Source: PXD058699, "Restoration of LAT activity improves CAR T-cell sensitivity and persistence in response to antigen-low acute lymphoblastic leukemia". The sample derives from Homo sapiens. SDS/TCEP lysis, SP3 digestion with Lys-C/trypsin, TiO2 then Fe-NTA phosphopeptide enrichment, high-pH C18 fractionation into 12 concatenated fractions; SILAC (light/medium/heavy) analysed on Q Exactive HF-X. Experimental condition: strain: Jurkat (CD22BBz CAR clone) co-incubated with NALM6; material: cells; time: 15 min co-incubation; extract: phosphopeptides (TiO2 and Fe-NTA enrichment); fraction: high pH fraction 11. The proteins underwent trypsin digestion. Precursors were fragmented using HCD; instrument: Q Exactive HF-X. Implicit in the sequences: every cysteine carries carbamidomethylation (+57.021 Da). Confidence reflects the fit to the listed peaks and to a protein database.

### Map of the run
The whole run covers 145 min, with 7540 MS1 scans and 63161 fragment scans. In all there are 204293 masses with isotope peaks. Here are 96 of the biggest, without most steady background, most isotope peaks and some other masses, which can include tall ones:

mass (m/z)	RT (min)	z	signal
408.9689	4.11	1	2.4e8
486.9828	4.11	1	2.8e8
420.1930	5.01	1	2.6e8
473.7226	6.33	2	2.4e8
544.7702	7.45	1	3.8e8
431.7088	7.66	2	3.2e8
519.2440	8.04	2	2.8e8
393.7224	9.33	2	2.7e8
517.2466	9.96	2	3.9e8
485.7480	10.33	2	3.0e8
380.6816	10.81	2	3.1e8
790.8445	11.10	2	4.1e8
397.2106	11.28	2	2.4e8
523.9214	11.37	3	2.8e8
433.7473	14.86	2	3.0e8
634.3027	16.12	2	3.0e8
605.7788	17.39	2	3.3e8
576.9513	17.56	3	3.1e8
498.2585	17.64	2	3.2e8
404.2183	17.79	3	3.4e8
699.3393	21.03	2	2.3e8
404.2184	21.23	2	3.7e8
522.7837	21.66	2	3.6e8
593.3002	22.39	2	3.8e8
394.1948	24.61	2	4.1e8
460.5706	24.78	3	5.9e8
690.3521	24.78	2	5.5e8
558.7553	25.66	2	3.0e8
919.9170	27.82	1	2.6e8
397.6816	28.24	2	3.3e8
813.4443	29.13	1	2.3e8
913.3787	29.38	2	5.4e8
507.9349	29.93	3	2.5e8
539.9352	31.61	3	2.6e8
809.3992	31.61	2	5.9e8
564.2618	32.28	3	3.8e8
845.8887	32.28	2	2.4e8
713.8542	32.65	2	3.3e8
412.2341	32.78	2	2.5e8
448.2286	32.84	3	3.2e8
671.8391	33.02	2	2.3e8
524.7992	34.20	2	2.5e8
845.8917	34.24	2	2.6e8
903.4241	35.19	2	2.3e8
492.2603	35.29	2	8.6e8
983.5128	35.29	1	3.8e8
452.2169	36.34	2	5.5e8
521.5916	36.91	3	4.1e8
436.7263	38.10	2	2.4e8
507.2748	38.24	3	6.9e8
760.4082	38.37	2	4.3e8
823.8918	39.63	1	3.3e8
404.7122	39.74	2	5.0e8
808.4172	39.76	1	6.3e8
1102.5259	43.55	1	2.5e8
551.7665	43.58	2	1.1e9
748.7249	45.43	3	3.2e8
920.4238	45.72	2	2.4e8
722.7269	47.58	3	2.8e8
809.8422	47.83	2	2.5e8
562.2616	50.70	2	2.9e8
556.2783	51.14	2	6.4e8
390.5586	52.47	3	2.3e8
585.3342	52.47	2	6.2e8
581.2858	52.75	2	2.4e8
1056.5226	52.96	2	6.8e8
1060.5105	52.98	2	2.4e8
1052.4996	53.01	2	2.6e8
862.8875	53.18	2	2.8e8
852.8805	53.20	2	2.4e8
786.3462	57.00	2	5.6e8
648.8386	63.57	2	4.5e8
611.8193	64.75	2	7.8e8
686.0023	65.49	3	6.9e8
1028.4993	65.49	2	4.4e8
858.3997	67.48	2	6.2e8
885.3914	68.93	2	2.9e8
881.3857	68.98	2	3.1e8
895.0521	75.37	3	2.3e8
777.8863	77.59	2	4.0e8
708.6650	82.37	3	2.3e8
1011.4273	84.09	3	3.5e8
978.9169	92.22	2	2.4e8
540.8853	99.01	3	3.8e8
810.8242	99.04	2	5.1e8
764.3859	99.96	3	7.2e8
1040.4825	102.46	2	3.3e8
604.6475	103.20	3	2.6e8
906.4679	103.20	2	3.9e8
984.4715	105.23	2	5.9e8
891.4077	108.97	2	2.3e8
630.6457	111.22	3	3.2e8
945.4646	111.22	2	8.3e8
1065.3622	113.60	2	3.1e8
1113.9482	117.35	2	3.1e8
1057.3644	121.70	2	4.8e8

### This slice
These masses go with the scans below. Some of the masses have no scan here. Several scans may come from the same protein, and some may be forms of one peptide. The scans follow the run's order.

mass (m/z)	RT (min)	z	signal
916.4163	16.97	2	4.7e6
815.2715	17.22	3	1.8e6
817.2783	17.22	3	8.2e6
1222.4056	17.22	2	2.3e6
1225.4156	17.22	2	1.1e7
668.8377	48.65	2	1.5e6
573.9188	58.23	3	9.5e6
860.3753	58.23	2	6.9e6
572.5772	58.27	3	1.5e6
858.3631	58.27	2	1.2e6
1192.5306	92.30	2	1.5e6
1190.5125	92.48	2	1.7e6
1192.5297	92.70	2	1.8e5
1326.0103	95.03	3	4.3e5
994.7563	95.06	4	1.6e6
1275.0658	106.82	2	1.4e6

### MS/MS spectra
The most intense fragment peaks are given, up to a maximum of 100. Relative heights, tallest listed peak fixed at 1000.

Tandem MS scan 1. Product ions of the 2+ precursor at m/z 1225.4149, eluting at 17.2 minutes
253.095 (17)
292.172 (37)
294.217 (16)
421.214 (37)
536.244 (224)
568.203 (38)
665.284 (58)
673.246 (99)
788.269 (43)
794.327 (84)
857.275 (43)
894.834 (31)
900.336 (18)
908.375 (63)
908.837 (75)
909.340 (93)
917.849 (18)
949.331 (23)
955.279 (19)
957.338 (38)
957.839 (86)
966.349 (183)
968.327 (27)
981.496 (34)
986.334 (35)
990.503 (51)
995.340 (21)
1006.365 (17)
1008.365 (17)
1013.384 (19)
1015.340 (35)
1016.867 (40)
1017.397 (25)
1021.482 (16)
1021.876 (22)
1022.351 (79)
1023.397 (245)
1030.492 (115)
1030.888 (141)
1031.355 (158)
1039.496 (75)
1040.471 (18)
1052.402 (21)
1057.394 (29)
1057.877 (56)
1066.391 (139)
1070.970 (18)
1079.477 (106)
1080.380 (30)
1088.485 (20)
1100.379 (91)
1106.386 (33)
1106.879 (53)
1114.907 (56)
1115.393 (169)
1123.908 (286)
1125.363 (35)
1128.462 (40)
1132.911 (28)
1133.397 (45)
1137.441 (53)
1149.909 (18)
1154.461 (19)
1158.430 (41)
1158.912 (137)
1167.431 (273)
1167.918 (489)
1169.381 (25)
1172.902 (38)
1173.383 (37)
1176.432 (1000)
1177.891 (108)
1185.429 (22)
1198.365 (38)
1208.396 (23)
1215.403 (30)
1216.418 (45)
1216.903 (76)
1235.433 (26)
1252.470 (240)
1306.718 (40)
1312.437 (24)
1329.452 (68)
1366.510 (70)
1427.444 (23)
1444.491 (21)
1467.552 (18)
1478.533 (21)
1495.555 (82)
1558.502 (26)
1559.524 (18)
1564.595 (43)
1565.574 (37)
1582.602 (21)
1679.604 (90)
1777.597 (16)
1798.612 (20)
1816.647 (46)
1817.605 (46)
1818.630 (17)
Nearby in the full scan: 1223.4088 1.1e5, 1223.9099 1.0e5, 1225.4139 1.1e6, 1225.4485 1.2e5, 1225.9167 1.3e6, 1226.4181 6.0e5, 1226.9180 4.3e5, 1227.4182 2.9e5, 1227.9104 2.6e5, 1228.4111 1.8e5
Ion assignments: 673.246: y6; 788.269: y7 +D; 955.279: y8 +S[+79.9663]; 1198.365: y10 +NE; 1427.444: y12 +ND; 292.172: b2 +R[+6.0201]E; 421.214: b3 +E; 536.244: b4 +D; 665.284: b5 +E; 794.327: b6 +E; 908.375: b7 +N; 1023.397: b8 +D; 1137.441: b9 +N; 1252.470: b10 +D; 1366.510: b11 +N; 1495.555: b12 +E; 1777.597: b14 +S[+79.9663]D; 957.839: b15^2+ +H; 1015.340: b16^2+ +D; 1115.393: b18^2+ +EA; 1172.902: b19^2+ +D; 857.275: y8-H3PO4; 986.334: y9-H3PO4; 1100.379: y10-H3PO4; 1215.403: y11-H3PO4; 1329.452: y12-H3PO4; 1444.491: y13-H3PO4; 1558.502: y14-H3PO4; 1006.365: b8-NH3; 1235.433: b10-NH3; 1478.533: b12-NH3; 1564.595: b13-H3PO4; 1679.604: b14-H3PO4; 1816.647: b15-H3PO4; 908.837: b15-H3PO4^2+; 966.349: b16-H3PO4^2+; 1030.888: b17-H3PO4^2+; 1066.391: b18-H3PO4^2+; 1106.386: b18-H2O^2+; 1106.879: b18-NH3^2+; 1123.908: b19-H3PO4^2+; 1176.432: parent-H3PO4^2+; 1216.418: parent-H2O^2+; 1216.903: parent-NH3^2+; 253.095: int. DH; 909.340: b15-H3PO4^2+ isotope
Top candidate: R[+6.0201]EEDEENDNDNES[+79.9663]DHDEADS
Confidence in the match: near certain, 99%
From: Chromatin accessibility complex protein 1 (CHRAC1, Q9NRG0)

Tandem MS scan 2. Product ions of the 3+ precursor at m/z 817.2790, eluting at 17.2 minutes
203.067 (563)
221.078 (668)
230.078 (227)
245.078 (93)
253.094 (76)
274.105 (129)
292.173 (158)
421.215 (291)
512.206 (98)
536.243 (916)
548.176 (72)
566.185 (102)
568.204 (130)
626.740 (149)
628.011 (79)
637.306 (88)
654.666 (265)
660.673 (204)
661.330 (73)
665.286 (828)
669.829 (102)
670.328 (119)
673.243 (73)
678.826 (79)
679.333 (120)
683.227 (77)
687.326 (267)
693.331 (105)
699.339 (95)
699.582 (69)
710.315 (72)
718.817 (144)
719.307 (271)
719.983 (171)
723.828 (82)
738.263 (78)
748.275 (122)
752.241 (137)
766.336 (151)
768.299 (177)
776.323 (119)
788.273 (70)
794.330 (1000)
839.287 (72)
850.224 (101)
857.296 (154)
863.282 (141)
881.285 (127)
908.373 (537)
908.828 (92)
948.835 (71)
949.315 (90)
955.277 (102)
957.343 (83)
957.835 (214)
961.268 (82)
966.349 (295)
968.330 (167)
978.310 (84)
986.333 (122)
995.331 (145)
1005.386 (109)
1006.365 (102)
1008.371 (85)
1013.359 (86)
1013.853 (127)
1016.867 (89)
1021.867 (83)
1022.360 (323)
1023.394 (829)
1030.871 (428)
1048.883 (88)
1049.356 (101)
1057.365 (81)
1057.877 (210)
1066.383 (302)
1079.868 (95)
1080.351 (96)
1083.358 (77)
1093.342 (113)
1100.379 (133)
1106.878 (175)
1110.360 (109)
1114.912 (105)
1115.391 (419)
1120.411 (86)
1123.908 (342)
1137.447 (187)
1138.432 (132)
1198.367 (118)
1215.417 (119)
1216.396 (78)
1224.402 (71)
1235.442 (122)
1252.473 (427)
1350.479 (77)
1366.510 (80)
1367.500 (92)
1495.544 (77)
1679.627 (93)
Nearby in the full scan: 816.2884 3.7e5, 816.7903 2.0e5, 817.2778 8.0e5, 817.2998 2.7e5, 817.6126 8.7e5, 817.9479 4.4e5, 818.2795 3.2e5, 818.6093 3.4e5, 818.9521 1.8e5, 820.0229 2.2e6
Same neutral mass as scan 1, at another charge and at about the same time. Shared peaks include that scan's b11, b12, b15^2+, b18^2+, y6, y7, y8 and y10.
Ion assignments: 221.078: y2 +DS; 673.243: y6; 788.273: y7 +D; 955.277: y8 +S[+79.9663]; 1198.367: y10 +NE; 292.173: b2 +R[+6.0201]E; 421.215: b3 +E; 536.243: b4 +D; 665.286: b5 +E; 794.330: b6 +E; 908.373: b7 +N; 1023.394: b8 +D; 512.206: b8^2+; 1137.447: b9 +N; 1252.473: b10 +D; 626.740: b10^2+; 1366.510: b11 +N; 1495.544: b12 +E; 748.275: b12^2+; 957.835: b15^2+ +S[+79.9663]DH; 1079.868: b17^2+ +DE; 1115.391: b18^2+ +A; 203.067: y2-H2O; 274.105: y3-H2O; 857.296: y8-H3PO4; 986.333: y9-H3PO4; 1100.379: y10-H3PO4; 1215.417: y11-H3PO4; 776.323: b6-H2O; 1005.386: b8-H2O; 1006.365: b8-NH3; 1120.411: b9-NH3; 1235.442: b10-NH3; 1679.627: b14-H3PO4; 908.828: b15-H3PO4^2+; 949.315: b15-NH3^2+; 966.349: b16-H3PO4^2+; 1030.871: b17-H3PO4^2+; 1066.383: b18-H3PO4^2+; 1106.878: b18-NH3^2+; 1123.908: b19-H3PO4^2+; 766.336: a6; 230.078: int. ND; 245.078: int. ED; 253.094: int. DH
Top candidate: R[+6.0201]EEDEENDNDNES[+79.9663]DHDEADS
Confidence in the match: near certain, 99%
From: Chromatin accessibility complex protein 1 (CHRAC1, Q9NRG0)

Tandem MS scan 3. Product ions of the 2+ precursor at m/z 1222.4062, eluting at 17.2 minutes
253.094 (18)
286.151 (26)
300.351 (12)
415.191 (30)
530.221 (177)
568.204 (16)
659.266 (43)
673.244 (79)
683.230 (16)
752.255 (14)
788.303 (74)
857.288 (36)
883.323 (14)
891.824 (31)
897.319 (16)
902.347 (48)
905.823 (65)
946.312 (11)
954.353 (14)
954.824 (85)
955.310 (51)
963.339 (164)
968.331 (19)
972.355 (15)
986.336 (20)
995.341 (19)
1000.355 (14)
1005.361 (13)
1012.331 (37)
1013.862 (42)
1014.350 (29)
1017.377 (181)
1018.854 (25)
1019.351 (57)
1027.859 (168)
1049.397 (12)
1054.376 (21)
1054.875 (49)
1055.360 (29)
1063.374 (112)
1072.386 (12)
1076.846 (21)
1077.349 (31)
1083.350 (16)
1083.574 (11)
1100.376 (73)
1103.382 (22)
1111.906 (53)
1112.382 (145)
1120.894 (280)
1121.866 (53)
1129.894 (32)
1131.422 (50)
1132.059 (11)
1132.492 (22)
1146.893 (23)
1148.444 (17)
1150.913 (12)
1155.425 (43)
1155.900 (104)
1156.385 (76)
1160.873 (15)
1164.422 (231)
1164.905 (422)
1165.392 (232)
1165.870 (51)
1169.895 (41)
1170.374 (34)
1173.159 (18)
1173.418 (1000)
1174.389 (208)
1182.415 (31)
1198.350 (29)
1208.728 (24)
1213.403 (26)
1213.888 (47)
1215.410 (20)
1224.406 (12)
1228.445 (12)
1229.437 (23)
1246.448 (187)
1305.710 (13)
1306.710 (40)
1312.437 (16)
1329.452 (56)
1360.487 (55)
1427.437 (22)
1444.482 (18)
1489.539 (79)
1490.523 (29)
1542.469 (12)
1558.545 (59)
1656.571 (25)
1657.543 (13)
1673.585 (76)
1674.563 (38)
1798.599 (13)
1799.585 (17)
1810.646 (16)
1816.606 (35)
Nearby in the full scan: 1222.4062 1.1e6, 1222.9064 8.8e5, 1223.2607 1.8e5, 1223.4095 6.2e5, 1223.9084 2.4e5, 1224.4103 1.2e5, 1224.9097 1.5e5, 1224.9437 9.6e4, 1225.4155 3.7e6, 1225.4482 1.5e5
Against scan 2, the neutral mass is about 6.02 Da lighter. Shared peaks include that scan's y6 and y10. Moved by the same mass: that scan's b2 to 286.151, b3 to 415.191, b4 to 530.221, b5 to 659.266, b6 to 788.303.
Ion assignments: 673.244: y6; 1198.350: y10; 1427.437: y12 +ND; 1542.469: y13 +D; 286.151: b2 +RE; 415.191: b3 +E; 530.221: b4 +D; 659.266: b5 +E; 788.303: b6 +E; 902.347: b7 +N; 1017.377: b8 +D; 1131.422: b9 +N; 1246.448: b10 +D; 1360.487: b11 +N; 1489.539: b12 +E; 954.824: b15^2+ +S[+79.9663]DH; 1012.331: b16^2+ +D; 1076.846: b17^2+ +E; 1112.382: b18^2+ +A; 1169.895: b19^2+ +D; 857.288: y8-H3PO4; 986.336: y9-H3PO4; 1100.376: y10-H3PO4; 1215.410: y11-H3PO4; 1329.452: y12-H3PO4; 1444.482: y13-H3PO4; 1816.606: y16-H3PO4; 1000.355: b8-NH3; 1228.445: b10-H2O; 1229.437: b10-NH3; 1558.545: b13-H3PO4; 1673.585: b14-H3PO4; 1810.646: b15-H3PO4; 905.823: b15-H3PO4^2+; 946.312: b15-NH3^2+; 963.339: b16-H3PO4^2+; 1027.859: b17-H3PO4^2+; 1063.374: b18-H3PO4^2+; 1120.894: b19-H3PO4^2+; 1160.873: b19-H2O^2+; 1173.418: parent-H3PO4^2+; 1213.403: parent-H2O^2+; 1213.888: parent-NH3^2+; 253.094: int. DH; 1077.349: b17^2+ isotope
Top candidate: REEDEENDNDNES[+79.9663]DHDEADS
Confidence in the match: near certain, 99%
From: Chromatin accessibility complex protein 1 (CHRAC1, Q9NRG0)

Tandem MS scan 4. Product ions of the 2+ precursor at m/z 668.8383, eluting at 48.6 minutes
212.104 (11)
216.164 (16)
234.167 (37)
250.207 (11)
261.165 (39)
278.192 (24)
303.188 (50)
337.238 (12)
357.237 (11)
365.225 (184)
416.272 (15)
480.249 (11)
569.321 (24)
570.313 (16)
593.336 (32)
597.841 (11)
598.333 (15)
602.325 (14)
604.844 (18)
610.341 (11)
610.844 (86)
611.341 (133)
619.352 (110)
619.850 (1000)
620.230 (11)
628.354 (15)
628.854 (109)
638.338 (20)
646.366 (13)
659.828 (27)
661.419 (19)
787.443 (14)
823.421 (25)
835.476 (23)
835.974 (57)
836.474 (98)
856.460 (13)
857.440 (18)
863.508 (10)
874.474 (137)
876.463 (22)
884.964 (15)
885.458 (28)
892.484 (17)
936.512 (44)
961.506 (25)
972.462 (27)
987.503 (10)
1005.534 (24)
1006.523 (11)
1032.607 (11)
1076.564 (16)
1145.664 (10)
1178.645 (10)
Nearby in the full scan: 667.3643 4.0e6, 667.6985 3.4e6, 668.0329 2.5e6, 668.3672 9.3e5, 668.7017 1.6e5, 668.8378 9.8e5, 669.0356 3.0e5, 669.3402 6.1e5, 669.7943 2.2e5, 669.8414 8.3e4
Ion assignments: 278.192: y2 +PR[+6.0201]; 365.225: y3 +S; 480.249: y4 +D; 593.336: y5 +L; 823.421: y7 +TE; 936.512: y8 +L; 234.167: b2 +R[+6.0201]A; 972.462: b8; 261.165: y2-NH3; 1005.534: y9-H3PO4; 1076.564: y10-H3PO4; 303.188: b3-H3PO4; 416.272: b4-H3PO4; 646.366: b6-H3PO4; 874.474: b8-H3PO4; 961.506: b9-H3PO4; 619.850: parent-H3PO4^2+; 659.828: parent-H2O^2+
Top candidate: R[+6.0201]AS[+79.9663]LTELDSPR[+6.0201]
Confidence in the match: near certain, 99%
From: Cell cycle checkpoint protein RAD17 (RAD17, O75943)

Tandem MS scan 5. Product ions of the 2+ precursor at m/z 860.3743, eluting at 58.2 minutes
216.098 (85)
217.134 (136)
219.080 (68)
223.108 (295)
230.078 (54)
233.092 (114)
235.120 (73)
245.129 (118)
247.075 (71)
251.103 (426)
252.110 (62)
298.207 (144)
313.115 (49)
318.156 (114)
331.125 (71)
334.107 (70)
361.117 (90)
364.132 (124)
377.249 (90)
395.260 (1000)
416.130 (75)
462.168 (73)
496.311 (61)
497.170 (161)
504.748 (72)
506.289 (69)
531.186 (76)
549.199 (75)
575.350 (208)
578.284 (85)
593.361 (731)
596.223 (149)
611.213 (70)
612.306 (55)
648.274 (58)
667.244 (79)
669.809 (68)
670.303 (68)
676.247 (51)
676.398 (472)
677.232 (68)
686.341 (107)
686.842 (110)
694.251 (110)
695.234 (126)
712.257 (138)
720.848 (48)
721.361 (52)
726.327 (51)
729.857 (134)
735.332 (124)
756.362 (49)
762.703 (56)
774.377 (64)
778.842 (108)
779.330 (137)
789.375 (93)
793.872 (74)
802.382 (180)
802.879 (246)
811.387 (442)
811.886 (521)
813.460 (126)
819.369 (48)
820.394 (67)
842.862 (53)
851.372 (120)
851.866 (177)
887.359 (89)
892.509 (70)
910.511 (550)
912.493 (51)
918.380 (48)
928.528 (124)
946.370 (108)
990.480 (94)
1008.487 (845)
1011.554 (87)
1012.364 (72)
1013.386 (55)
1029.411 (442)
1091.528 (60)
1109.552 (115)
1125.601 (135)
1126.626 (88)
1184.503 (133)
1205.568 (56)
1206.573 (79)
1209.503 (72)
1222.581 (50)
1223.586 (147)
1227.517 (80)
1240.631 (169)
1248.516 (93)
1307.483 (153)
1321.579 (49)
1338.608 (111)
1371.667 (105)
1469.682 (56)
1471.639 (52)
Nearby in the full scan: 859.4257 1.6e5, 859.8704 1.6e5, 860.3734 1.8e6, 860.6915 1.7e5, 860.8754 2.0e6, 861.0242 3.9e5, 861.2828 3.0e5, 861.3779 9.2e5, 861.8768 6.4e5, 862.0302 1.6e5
Ion assignments: 298.207: y2 +FK[+4.0251]; 395.260: y3 +P; 496.311: y4 +T; 593.361: y5 +P; 774.377: y6 +T[+79.9663]; 1008.487: y8 +PH; 504.748: y8^2+; 1223.586: y10 +NT; 1338.608: y11 +D; 669.809: y11^2+; 735.332: y12^2+ +M; 778.842: y13^2+ +S; 251.103: b2 +YS; 497.170: b4 +MD; 611.213: b5 +N; 712.257: b6 +T; 946.370: b8 +PH; 377.249: y3-H2O; 575.350: y5-H2O; 676.398: y6-H3PO4; 756.362: y6-H2O; 813.460: y7-H3PO4; 910.511: y8-H3PO4; 990.480: y8-H2O; 1011.554: y9-H3PO4; 1091.528: y9-H2O; 506.289: y9-H3PO4^2+; 1125.601: y10-H3PO4; 1205.568: y10-H2O; 1240.631: y11-H3PO4; 1321.579: y11-NH3; 1371.667: y12-H3PO4; 686.341: y12-H3PO4^2+; 726.327: y12-H2O^2+; 729.857: y13-H3PO4^2+; 233.092: b2-H2O; 364.132: b3-H2O; 694.251: b6-H2O; 695.234: b6-NH3; 1029.411: b9-H3PO4; 1227.517: b11-H3PO4; 1307.483: b11-H2O; 1471.639: b13-H3PO4; 223.108: a2; 918.380: a8; 811.387: parent-H3PO4^2+; 851.372: parent-H2O^2+; 851.866: parent-NH3^2+; 216.098: int. NT; 217.134: int. PF-CO; 219.080: int. SM; 230.078: int. DN; 235.120: int. PH; 245.129: int. PF; 247.075: int. MD; 313.115: int. DNT-H2O; 331.125: int. DNT; 334.107: int. SMD; 361.117: int. MDN; 462.168: int. MDNT; 686.842: y12-H3PO4^2+ isotope; 811.886: parent-H3PO4^2+ isotope; 1206.573: y10-H2O isotope
Top candidate: YSMDNTPHT[+79.9663]PTPFK[+4.0251]
Confidence in the match: near certain, 99%
From: Myb-related protein B (MYBL2, P10244)

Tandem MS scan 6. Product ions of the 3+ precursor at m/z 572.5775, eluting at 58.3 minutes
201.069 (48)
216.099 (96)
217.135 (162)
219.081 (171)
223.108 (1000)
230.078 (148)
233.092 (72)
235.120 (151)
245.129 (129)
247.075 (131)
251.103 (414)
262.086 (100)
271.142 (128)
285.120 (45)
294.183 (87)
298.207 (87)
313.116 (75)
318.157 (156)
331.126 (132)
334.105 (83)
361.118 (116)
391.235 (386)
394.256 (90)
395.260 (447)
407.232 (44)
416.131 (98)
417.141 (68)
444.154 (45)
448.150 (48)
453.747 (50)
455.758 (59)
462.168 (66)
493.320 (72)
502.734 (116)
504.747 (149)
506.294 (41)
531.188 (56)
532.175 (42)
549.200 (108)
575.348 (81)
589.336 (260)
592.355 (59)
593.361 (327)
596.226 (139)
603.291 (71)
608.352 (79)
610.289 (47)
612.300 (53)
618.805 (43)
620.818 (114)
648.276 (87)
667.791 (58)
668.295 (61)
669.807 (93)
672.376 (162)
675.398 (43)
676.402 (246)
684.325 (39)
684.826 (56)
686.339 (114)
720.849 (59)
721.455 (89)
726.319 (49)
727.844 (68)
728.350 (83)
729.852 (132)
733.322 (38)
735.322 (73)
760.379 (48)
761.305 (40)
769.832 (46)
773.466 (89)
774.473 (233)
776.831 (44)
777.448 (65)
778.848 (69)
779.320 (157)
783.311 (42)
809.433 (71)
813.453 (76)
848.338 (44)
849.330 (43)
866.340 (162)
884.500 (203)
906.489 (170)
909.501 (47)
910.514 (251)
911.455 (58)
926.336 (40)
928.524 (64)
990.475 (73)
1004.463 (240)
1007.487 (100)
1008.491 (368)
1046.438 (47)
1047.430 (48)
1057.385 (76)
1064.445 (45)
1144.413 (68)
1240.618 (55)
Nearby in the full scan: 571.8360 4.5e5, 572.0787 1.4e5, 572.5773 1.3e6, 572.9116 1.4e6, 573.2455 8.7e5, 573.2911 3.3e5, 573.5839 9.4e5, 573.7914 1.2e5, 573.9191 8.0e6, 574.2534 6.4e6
Compared with scan 5, this peptide measures about 4.02 Da lighter. Shared peaks include that scan's b2. Moved by the same mass, divided by the ion's charge: that scan's y2 to 294.183, y3 to 391.235, y5 to 589.336, y8 to 1004.463, y8^2+ to 502.734.
Ion assignments: 294.183: y2 +FK; 391.235: y3 +P; 589.336: y5 +PT; 1004.463: y8 +PHT[+79.9663]; 502.734: y8^2+; 667.791: y11^2+ +DNT; 733.322: y12^2+ +M; 776.831: y13^2+ +S; 251.103: b2 +YS; 672.376: y6-H3PO4; 809.433: y7-H3PO4; 906.489: y8-H3PO4; 453.747: y8-H3PO4^2+; 618.805: y11-H3PO4^2+; 684.325: y12-H3PO4^2+; 727.844: y13-H3PO4^2+; 233.092: b2-H2O; 223.108: a2; 313.116: int. DNT-H2O; 331.126: int. DNT; 334.105: int. SMD; 361.118: int. MDN; 416.131: int. PHT[+79.9663]; 448.150: int. SMDN; 462.168: int. MDNT; 668.295: y11^2+ isotope; 684.826: y12-H3PO4^2+ isotope; 728.350: y13-H3PO4^2+ isotope
Top candidate: YSMDNTPHT[+79.9663]PTPFK
Confidence in the match: very likely, 95%
From: Myb-related protein B (MYBL2, P10244)

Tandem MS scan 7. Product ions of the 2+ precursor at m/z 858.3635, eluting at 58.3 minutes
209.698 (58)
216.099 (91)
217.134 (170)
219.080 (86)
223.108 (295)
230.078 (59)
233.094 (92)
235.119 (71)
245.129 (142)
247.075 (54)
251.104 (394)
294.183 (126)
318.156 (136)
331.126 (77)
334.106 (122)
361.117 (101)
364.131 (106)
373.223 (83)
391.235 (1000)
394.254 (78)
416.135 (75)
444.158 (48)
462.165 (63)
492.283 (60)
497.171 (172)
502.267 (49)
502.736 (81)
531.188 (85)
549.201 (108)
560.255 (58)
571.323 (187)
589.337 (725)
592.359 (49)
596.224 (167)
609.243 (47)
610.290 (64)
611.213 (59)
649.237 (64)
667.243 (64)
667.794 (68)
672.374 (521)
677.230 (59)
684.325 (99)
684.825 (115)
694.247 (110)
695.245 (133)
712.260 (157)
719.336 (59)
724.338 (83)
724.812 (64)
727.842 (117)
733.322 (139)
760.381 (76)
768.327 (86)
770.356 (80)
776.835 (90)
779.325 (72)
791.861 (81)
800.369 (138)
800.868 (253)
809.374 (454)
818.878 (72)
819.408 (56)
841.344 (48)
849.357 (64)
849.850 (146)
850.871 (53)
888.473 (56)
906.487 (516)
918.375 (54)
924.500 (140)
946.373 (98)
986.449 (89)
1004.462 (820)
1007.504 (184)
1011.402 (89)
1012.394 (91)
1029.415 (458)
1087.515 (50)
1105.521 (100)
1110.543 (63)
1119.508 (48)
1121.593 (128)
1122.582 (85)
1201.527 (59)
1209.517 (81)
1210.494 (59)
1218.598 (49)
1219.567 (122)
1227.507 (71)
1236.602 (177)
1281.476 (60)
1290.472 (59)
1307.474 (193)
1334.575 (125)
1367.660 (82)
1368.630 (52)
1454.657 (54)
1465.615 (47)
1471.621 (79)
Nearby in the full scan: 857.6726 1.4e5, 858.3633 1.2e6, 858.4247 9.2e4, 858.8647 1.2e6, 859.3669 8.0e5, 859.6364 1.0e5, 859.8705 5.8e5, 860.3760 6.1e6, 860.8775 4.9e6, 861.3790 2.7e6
Same neutral mass as scan 6, in a different charge state and at about the same time. Recurring here: that scan's y2, y3, y5, y8, y8^2+, y11^2+, y12^2+ and y13^2+.
Ion assignments: 294.183: y2 +FK; 391.235: y3 +P; 492.283: y4 +T; 589.337: y5 +P; 770.356: y6 +T[+79.9663]; 1004.462: y8 +PH; 502.736: y8^2+; 1105.521: y9 +T; 1219.567: y10 +N; 610.290: y10^2+; 1334.575: y11 +D; 667.794: y11^2+; 1465.615: y12 +M; 733.322: y12^2+; 776.835: y13^2+ +S; 251.104: b2 +YS; 497.171: b4 +MD; 611.213: b5 +N; 712.260: b6 +T; 946.373: b8 +PH; 373.223: y3-H2O; 571.323: y5-H2O; 672.374: y6-H3PO4; 906.487: y8-H3PO4; 986.449: y8-H2O; 1087.515: y9-H2O; 1121.593: y10-H3PO4; 1201.527: y10-H2O; 1236.602: y11-H3PO4; 1367.660: y12-H3PO4; 684.325: y12-H3PO4^2+; 724.812: y12-NH3^2+; 1454.657: y13-H3PO4; 727.842: y13-H3PO4^2+; 768.327: y13-NH3^2+; 233.094: b2-H2O; 364.131: b3-H2O; 694.247: b6-H2O; 695.245: b6-NH3; 1029.415: b9-H3PO4; 1227.507: b11-H3PO4; 1307.474: b11-H2O; 1471.621: b13-H3PO4; 223.108: a2; 918.375: a8; 809.374: parent-H3PO4^2+; 849.357: parent-H2O^2+; 849.850: parent-NH3^2+; 216.099: int. NT; 217.134: int. PF-CO; 219.080: int. SM; 230.078: int. DN; 235.119: int. PH; 245.129: int. PF; 247.075: int. MD; 331.126: int. DNT; 334.106: int. SMD; 361.117: int. MDN; 416.135: int. PHT[+79.9663]; 462.165: int. MDNT; 684.825: y12-H3PO4^2+ isotope
Top candidate: YSMDNTPHT[+79.9663]PTPFK
Confidence in the match: near certain, 99%
From: Myb-related protein B (MYBL2, P10244)

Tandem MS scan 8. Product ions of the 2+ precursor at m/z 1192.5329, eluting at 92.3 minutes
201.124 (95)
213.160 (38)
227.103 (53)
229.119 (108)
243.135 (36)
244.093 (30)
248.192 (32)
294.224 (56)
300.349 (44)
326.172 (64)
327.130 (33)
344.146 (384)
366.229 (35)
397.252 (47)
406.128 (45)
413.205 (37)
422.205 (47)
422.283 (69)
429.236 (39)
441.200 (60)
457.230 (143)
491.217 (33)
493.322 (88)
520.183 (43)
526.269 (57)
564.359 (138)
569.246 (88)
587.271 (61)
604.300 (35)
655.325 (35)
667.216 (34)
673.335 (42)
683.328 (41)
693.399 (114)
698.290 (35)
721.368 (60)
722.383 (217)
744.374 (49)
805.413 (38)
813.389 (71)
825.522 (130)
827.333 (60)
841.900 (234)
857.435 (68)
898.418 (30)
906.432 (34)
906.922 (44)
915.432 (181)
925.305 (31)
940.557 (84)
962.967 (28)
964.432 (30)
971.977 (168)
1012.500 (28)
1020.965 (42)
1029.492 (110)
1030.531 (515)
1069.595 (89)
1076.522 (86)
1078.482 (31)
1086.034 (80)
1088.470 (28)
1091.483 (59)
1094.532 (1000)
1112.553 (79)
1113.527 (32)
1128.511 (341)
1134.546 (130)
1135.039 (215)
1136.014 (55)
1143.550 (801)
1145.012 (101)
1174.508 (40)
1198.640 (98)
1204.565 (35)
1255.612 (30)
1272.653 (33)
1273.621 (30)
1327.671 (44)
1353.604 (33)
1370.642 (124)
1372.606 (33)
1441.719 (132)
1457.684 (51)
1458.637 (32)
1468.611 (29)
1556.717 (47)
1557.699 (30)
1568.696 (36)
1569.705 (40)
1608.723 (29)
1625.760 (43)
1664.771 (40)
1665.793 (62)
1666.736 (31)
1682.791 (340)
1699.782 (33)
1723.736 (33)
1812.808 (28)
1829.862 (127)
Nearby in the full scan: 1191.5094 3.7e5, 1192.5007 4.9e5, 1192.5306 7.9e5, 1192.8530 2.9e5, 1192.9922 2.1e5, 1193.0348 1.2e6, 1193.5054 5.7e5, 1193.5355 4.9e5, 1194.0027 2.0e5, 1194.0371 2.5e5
Ion assignments: 366.229: y3 +SQK[+4.0251]; 526.269: y4 +C; 722.383: y6 +PV; 1091.483: y9 +TST[+79.9663]; 1204.565: y10 +L; 1468.611: y12 +PS[+79.9663]; 1128.511: y19^2+; 244.093: b2 +QD; 587.271: b5 +TLE; 805.413: y7-H3PO4; 1370.642: y12-H3PO4; 1457.684: y13-H3PO4; 1699.782: y15-H3PO4; 327.130: b3-H2O; 441.200: b4-NH3; 569.246: b5-H2O; 683.328: b6-NH3; 898.418: b8-H2O; 1143.550: parent-H3PO4^2+
Top candidate: QDTLELESPS[+79.9663]LTST[+79.9663]PVCSQK[+4.0251]
Confidence in the match: toss-up, 50%
Also possible: QDTLELES[+79.9663]PSLTST[+79.9663]PVCSQK[+4.0251] - long shot, 10%; QDTLELESPS[+79.9663]LTS[+79.9663]TPVCSQK[+4.0251] - long shot, 10%; another sequence or form - long shot, 30%
These differ only in where the modification sits.
From: Myb-related protein B (MYBL2, P10244), if the peptide is right

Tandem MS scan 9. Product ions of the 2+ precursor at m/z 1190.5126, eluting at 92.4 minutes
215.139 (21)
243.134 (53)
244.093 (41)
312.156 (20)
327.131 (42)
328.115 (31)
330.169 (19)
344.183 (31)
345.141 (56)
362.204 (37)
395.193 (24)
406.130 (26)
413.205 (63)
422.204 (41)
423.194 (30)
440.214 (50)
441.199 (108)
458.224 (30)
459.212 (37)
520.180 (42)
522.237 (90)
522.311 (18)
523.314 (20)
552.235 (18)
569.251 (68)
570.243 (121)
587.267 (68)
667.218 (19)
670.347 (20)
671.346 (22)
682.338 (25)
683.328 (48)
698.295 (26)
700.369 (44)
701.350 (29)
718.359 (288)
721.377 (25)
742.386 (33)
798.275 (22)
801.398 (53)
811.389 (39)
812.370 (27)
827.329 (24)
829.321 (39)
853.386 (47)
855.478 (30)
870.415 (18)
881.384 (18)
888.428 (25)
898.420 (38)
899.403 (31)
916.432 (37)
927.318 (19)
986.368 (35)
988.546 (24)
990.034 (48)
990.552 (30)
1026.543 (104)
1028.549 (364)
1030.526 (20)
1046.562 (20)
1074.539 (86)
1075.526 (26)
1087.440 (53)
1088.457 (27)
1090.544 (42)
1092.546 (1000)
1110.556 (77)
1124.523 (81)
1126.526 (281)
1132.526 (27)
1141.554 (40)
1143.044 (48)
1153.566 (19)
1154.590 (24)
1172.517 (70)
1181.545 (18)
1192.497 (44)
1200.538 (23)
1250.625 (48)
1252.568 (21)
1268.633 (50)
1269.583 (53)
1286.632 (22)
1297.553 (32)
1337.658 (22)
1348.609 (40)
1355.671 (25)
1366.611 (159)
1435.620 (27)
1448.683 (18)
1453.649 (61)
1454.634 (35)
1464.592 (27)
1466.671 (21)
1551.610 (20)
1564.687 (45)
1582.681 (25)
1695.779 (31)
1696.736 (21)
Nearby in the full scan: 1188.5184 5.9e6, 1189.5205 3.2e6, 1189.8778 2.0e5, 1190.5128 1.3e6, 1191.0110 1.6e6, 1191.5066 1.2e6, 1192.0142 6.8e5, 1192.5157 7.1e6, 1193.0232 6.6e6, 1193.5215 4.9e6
Ion assignments: 362.204: y3 +SQK; 522.237: y4 +C; 718.359: y6 +PV; 1087.440: y9 +TST[+79.9663]; 1200.538: y10 +L; 1464.592: y12 +PS[+79.9663]; 1551.610: y13 +S; 244.093: b2 +QD; 345.141: b3 +T; 458.224: b4 +L; 587.267: b5 +E; 916.432: b8 +LES; 801.398: y7-H3PO4; 888.428: y8-H3PO4; 1366.611: y12-H3PO4; 1453.649: y13-H3PO4; 1582.681: y14-H3PO4; 1695.779: y15-H3PO4; 327.131: b3-H2O; 328.115: b3-NH3; 440.214: b4-H2O; 441.199: b4-NH3; 569.251: b5-H2O; 570.243: b5-NH3; 682.338: b6-H2O; 683.328: b6-NH3; 811.389: b7-H2O; 812.370: b7-NH3; 898.420: b8-H2O; 899.403: b8-NH3; 1564.687: b14-H3PO4; 312.156: int. DTL-H2O; 330.169: int. DTL; 344.183: int. TLE; 459.212: int. DTLE
Top candidate: QDTLELESPS[+79.9663]LTST[+79.9663]PVCSQK
Confidence in the match: very likely, 85%
Also possible: QDTLELESPS[+79.9663]LTS[+79.9663]TPVCSQK - long shot, 10%
These differ only in where the modification sits.
From: Myb-related protein B (MYBL2, P10244)

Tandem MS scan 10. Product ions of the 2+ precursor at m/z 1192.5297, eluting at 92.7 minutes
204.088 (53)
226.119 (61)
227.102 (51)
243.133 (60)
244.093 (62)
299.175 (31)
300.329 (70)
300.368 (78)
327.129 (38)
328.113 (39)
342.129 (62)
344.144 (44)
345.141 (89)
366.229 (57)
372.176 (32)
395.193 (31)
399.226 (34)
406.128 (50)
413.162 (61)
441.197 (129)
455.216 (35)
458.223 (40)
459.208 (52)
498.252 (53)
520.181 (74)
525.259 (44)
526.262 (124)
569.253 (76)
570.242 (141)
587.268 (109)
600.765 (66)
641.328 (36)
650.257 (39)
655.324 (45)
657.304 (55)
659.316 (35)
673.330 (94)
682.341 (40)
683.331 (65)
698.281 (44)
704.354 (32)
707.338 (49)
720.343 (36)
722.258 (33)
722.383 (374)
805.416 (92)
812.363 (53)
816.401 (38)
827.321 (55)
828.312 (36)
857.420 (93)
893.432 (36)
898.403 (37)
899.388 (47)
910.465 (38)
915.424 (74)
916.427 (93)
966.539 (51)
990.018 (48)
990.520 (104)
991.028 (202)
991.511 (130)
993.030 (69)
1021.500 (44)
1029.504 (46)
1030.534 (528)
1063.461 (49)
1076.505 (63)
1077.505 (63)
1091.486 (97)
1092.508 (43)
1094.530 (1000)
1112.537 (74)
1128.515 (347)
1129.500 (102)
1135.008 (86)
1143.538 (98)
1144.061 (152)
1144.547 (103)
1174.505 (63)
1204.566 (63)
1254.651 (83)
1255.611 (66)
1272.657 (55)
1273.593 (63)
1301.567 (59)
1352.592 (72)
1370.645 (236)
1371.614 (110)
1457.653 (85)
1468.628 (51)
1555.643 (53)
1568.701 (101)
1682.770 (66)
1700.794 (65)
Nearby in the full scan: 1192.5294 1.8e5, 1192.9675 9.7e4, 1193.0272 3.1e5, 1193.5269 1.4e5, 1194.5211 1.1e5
Compared with scan 9, the neutral mass is about 4.03 Da heavier. Shared peaks include that scan's b2, b3, b4, b5 and b8. Moved by the same mass: that scan's y3 to 366.229, y4 to 526.262, y6 to 722.383, y9 to 1091.486, y10 to 1204.566.
Ion assignments: 366.229: y3 +SQK[+4.0251]; 526.262: y4 +C; 722.383: y6 +PV; 1091.486: y9 +TST[+79.9663]; 1204.566: y10 +L; 1468.628: y12 +PS[+79.9663]; 1555.643: y13 +S; 899.388: y15^2+ +LE; 244.093: b2 +QD; 345.141: b3 +T; 458.223: b4 +L; 587.268: b5 +E; 916.427: b8 +LES; 805.416: y7-H3PO4; 1273.593: y11-H3PO4; 1370.645: y12-H3PO4; 1457.653: y13-H3PO4; 327.129: b3-H2O; 328.113: b3-NH3; 441.197: b4-NH3; 569.253: b5-H2O; 570.242: b5-NH3; 682.341: b6-H2O; 683.331: b6-NH3; 812.363: b7-NH3; 898.403: b8-H2O; 1143.538: parent-H3PO4^2+; 372.176: int. ELE; 459.208: int. DTLE
Top candidate: QDTLELESPS[+79.9663]LTST[+79.9663]PVCSQK[+4.0251]
Confidence in the match: toss-up, 55%
Also possible: QDTLELESPS[+79.9663]LT[+79.9663]STPVCSQK[+4.0251] - long shot, 25%; QDTLELESPS[+79.9663]LTS[+79.9663]TPVCSQK[+4.0251] - long shot, 5%; another sequence or form - long shot, 15%
These differ only in where the modification sits.
From: Myb-related protein B (MYBL2, P10244)

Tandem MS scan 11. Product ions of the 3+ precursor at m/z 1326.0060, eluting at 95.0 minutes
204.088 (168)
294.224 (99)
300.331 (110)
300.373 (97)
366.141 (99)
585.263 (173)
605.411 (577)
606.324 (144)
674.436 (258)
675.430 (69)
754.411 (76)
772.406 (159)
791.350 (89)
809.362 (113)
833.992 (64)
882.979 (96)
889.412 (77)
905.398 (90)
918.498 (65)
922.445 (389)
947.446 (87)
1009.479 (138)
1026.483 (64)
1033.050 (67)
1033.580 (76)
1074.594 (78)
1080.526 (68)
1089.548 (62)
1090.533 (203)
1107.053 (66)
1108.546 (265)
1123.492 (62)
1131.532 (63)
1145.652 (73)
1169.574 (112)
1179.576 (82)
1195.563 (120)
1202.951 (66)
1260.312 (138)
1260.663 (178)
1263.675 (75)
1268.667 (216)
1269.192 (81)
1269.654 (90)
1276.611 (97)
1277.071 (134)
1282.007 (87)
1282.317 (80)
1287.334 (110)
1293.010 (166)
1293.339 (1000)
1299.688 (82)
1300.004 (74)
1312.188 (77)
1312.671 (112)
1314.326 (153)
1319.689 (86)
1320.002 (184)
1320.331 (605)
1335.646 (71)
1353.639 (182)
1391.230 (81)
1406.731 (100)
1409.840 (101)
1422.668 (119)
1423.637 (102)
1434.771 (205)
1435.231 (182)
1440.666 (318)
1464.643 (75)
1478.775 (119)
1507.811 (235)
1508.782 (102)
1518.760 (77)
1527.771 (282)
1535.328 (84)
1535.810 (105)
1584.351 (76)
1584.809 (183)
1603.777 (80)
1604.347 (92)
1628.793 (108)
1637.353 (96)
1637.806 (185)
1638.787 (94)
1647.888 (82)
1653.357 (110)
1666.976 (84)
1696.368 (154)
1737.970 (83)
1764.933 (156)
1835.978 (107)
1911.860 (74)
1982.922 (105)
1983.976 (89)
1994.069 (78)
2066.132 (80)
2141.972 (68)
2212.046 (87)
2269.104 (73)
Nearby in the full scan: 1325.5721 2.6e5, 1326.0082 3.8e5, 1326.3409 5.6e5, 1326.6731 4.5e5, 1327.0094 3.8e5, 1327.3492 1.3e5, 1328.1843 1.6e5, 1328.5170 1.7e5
Ion assignments: 294.224: y2 +LR[+6.0201]; 605.411: y5 +PTL; 772.406: y6 +S[+79.9663]; 1145.652: y9 +LQK[+4.0251]; 1507.811: y13; 754.411: y13^2+; 1764.933: y16 +GSI; 882.979: y16^2+; 1835.978: y17 +A; 918.498: y17^2+; 1994.069: y19 +SA; 1033.050: y20^2+ +A; 1268.667: y25^2+; 1312.188: y26^2+ +S; 1391.230: y28^2+ +SA; 1527.771: y31^2+ +SVS; 1584.351: y32^2+ +L; 1696.368: y34^2+ +SH; 585.263: b5; 809.362: b7 +SH; 922.445: b8 +L; 1009.479: b9 +S; 1108.546: b10 +V; 1195.563: b11 +S; 1353.639: b13 +SA; 1440.666: b14 +S; 1638.787: b16 +PT; 1982.922: b20; 2212.046: b23 +SAA; 2269.104: b24 +G; 674.436: y6-H3PO4; 1409.840: y13-H3PO4; 1666.976: y16-H3PO4; 833.992: y16-H3PO4^2+; 1033.580: y21-H3PO4^2+; 1478.775: y31-H3PO4^2+; 1518.760: y31-H2O^2+; 1535.328: y32-H3PO4^2+; 791.350: b7-H2O; 905.398: b8-NH3; 1090.533: b10-H2O; 1335.646: b13-H2O; 1422.668: b14-H2O; 1423.637: b14-NH3; 947.446: b19-H2O^2+; 1026.483: b21-H2O^2+; 1276.611: b27-H2O^2+; 1293.339: parent-H3PO4^3+; 1320.002: parent-H2O^3+; 1320.331: parent-NH3^3+
Top candidate: NQENVSHLSVSSASPTSSVASAAGSITSSSLQK[+4.0251]S[+79.9663]PTLLR[+6.0201]
Confidence in the match: near certain, 98%
From: Protein AF-10 (MLLT10, P55197)

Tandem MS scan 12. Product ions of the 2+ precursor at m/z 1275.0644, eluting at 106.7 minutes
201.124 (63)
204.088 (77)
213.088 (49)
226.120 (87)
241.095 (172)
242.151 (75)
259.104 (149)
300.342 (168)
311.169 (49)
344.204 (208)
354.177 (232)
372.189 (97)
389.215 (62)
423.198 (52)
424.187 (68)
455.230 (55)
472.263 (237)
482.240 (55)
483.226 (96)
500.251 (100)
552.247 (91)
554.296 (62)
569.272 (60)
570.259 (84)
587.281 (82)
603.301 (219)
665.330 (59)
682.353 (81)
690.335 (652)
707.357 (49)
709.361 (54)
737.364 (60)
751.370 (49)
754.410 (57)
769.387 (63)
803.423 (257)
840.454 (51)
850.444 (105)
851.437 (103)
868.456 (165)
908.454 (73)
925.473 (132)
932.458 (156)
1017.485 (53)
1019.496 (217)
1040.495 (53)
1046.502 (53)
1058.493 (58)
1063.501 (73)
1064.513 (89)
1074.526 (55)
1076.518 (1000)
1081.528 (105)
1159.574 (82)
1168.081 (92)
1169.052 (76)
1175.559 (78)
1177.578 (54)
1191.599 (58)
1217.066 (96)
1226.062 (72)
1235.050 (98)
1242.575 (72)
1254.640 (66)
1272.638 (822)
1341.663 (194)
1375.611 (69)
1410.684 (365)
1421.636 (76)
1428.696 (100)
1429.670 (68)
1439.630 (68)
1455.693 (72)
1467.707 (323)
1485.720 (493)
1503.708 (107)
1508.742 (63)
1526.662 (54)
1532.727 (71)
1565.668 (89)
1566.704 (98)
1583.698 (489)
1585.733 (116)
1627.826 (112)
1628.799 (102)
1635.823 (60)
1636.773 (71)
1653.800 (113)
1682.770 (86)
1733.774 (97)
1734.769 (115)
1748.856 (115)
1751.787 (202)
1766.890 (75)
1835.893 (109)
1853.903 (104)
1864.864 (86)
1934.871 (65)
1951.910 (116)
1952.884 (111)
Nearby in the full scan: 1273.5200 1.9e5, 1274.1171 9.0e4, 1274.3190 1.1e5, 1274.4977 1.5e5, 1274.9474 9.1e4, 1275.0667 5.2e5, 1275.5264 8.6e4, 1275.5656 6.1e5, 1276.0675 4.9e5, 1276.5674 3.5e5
Ion assignments: 344.204: y2 +YR[+6.0201]; 472.263: y3 +Q; 603.301: y4 +M; 690.335: y5 +S; 803.423: y6 +I; 932.458: y7 +E; 1019.496: y8 +S; 1076.518: y9 +G; 1272.638: y11 +PV; 1439.630: y12 +S[+79.9663]; 1526.662: y13 +S; 1583.698: y14 +G; 1682.770: y15 +V; 259.104: b3 +NGS; 372.189: b4 +L; 500.251: b5 +Q; 587.281: b6 +S; 455.230: y3-NH3; 1058.493: y9-H2O; 1254.640: y11-H2O; 1341.663: y12-H3PO4; 1421.636: y12-H2O; 1428.696: y13-H3PO4; 1485.720: y14-H3PO4; 1565.668: y14-H2O; 1751.787: y16-H3PO4; 1864.864: y17-H3PO4; 1951.910: y18-H3PO4; 1040.495: y19-H3PO4^2+; 1169.052: y22-H3PO4^2+; 241.095: b3-H2O; 354.177: b4-H2O; 482.240: b5-H2O; 483.226: b5-NH3; 569.272: b6-H2O; 570.259: b6-NH3; 682.353: b7-H2O; 769.387: b8-H3PO4; 868.456: b9-H3PO4; 925.473: b10-H3PO4; 1375.611: b14-H3PO4; 1226.062: parent-H3PO4^2+; 201.124: int. SL; 242.151: int. LQ
Top candidate: NGSLQSLS[+79.9663]VGSS[+79.9663]PVGSEISMQYR[+6.0201]
Confidence in the match: near certain, 98%
From: Protein AF-10 (MLLT10, P55197)

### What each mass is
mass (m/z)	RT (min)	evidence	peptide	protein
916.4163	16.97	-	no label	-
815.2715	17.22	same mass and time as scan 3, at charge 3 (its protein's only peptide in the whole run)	REEDEENDNDNES[+79.9663]DHDEADS	CHRAC1 (rests on one peptide)
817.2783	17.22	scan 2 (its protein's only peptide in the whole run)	R[+6.0201]EEDEENDNDNES[+79.9663]DHDEADS	CHRAC1 (rests on one peptide)
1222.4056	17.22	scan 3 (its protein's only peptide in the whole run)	REEDEENDNDNES[+79.9663]DHDEADS	CHRAC1 (rests on one peptide)
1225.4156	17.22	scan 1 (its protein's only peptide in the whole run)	R[+6.0201]EEDEENDNDNES[+79.9663]DHDEADS	CHRAC1 (rests on one peptide)
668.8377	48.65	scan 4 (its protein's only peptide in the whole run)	R[+6.0201]AS[+79.9663]LTELDSPR[+6.0201]	RAD17 (rests on one peptide)
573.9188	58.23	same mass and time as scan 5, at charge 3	YSMDNTPHT[+79.9663]PTPFK[+4.0251]	MYBL2
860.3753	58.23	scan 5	YSMDNTPHT[+79.9663]PTPFK[+4.0251]	MYBL2
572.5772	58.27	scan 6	YSMDNTPHT[+79.9663]PTPFK	MYBL2
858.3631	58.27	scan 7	YSMDNTPHT[+79.9663]PTPFK	MYBL2
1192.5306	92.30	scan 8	QDTLELESPS[+79.9663]LTST[+79.9663]PVCSQK[+4.0251] (uncertain)	MYBL2, if the peptide is right
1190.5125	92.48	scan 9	QDTLELESPS[+79.9663]LTST[+79.9663]PVCSQK (site uncertain)	MYBL2
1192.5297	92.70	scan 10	QDTLELESPS[+79.9663]LTST[+79.9663]PVCSQK[+4.0251] (site uncertain)	MYBL2
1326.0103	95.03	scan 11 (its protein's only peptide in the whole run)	NQENVSHLSVSSASPTSSVASAAGSITSSSLQK[+4.0251]S[+79.9663]PTLLR[+6.0201]	MLLT10 (rests on one peptide)
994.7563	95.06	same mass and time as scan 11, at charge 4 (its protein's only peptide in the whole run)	NQENVSHLSVSSASPTSSVASAAGSITSSSLQK[+4.0251]S[+79.9663]PTLLR[+6.0201]	MLLT10 (rests on one peptide)
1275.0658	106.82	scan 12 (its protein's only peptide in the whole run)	NGSLQSLS[+79.9663]VGSS[+79.9663]PVGSEISMQYR[+6.0201]	MLLT10 (rests on one peptide)

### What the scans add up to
- Scans 5, 6, 7, 9 and 10: 2 peptides of Myb-related protein B (MYBL2, P10244). These scans cover residues 463-482 and 510-523 of its 700 residues. Scan 8 may belong here too.
- Scans 11 and 12: 2 peptides of Protein AF-10 (MLLT10, P55197). These scans cover residues 486-547 of its 1068 residues.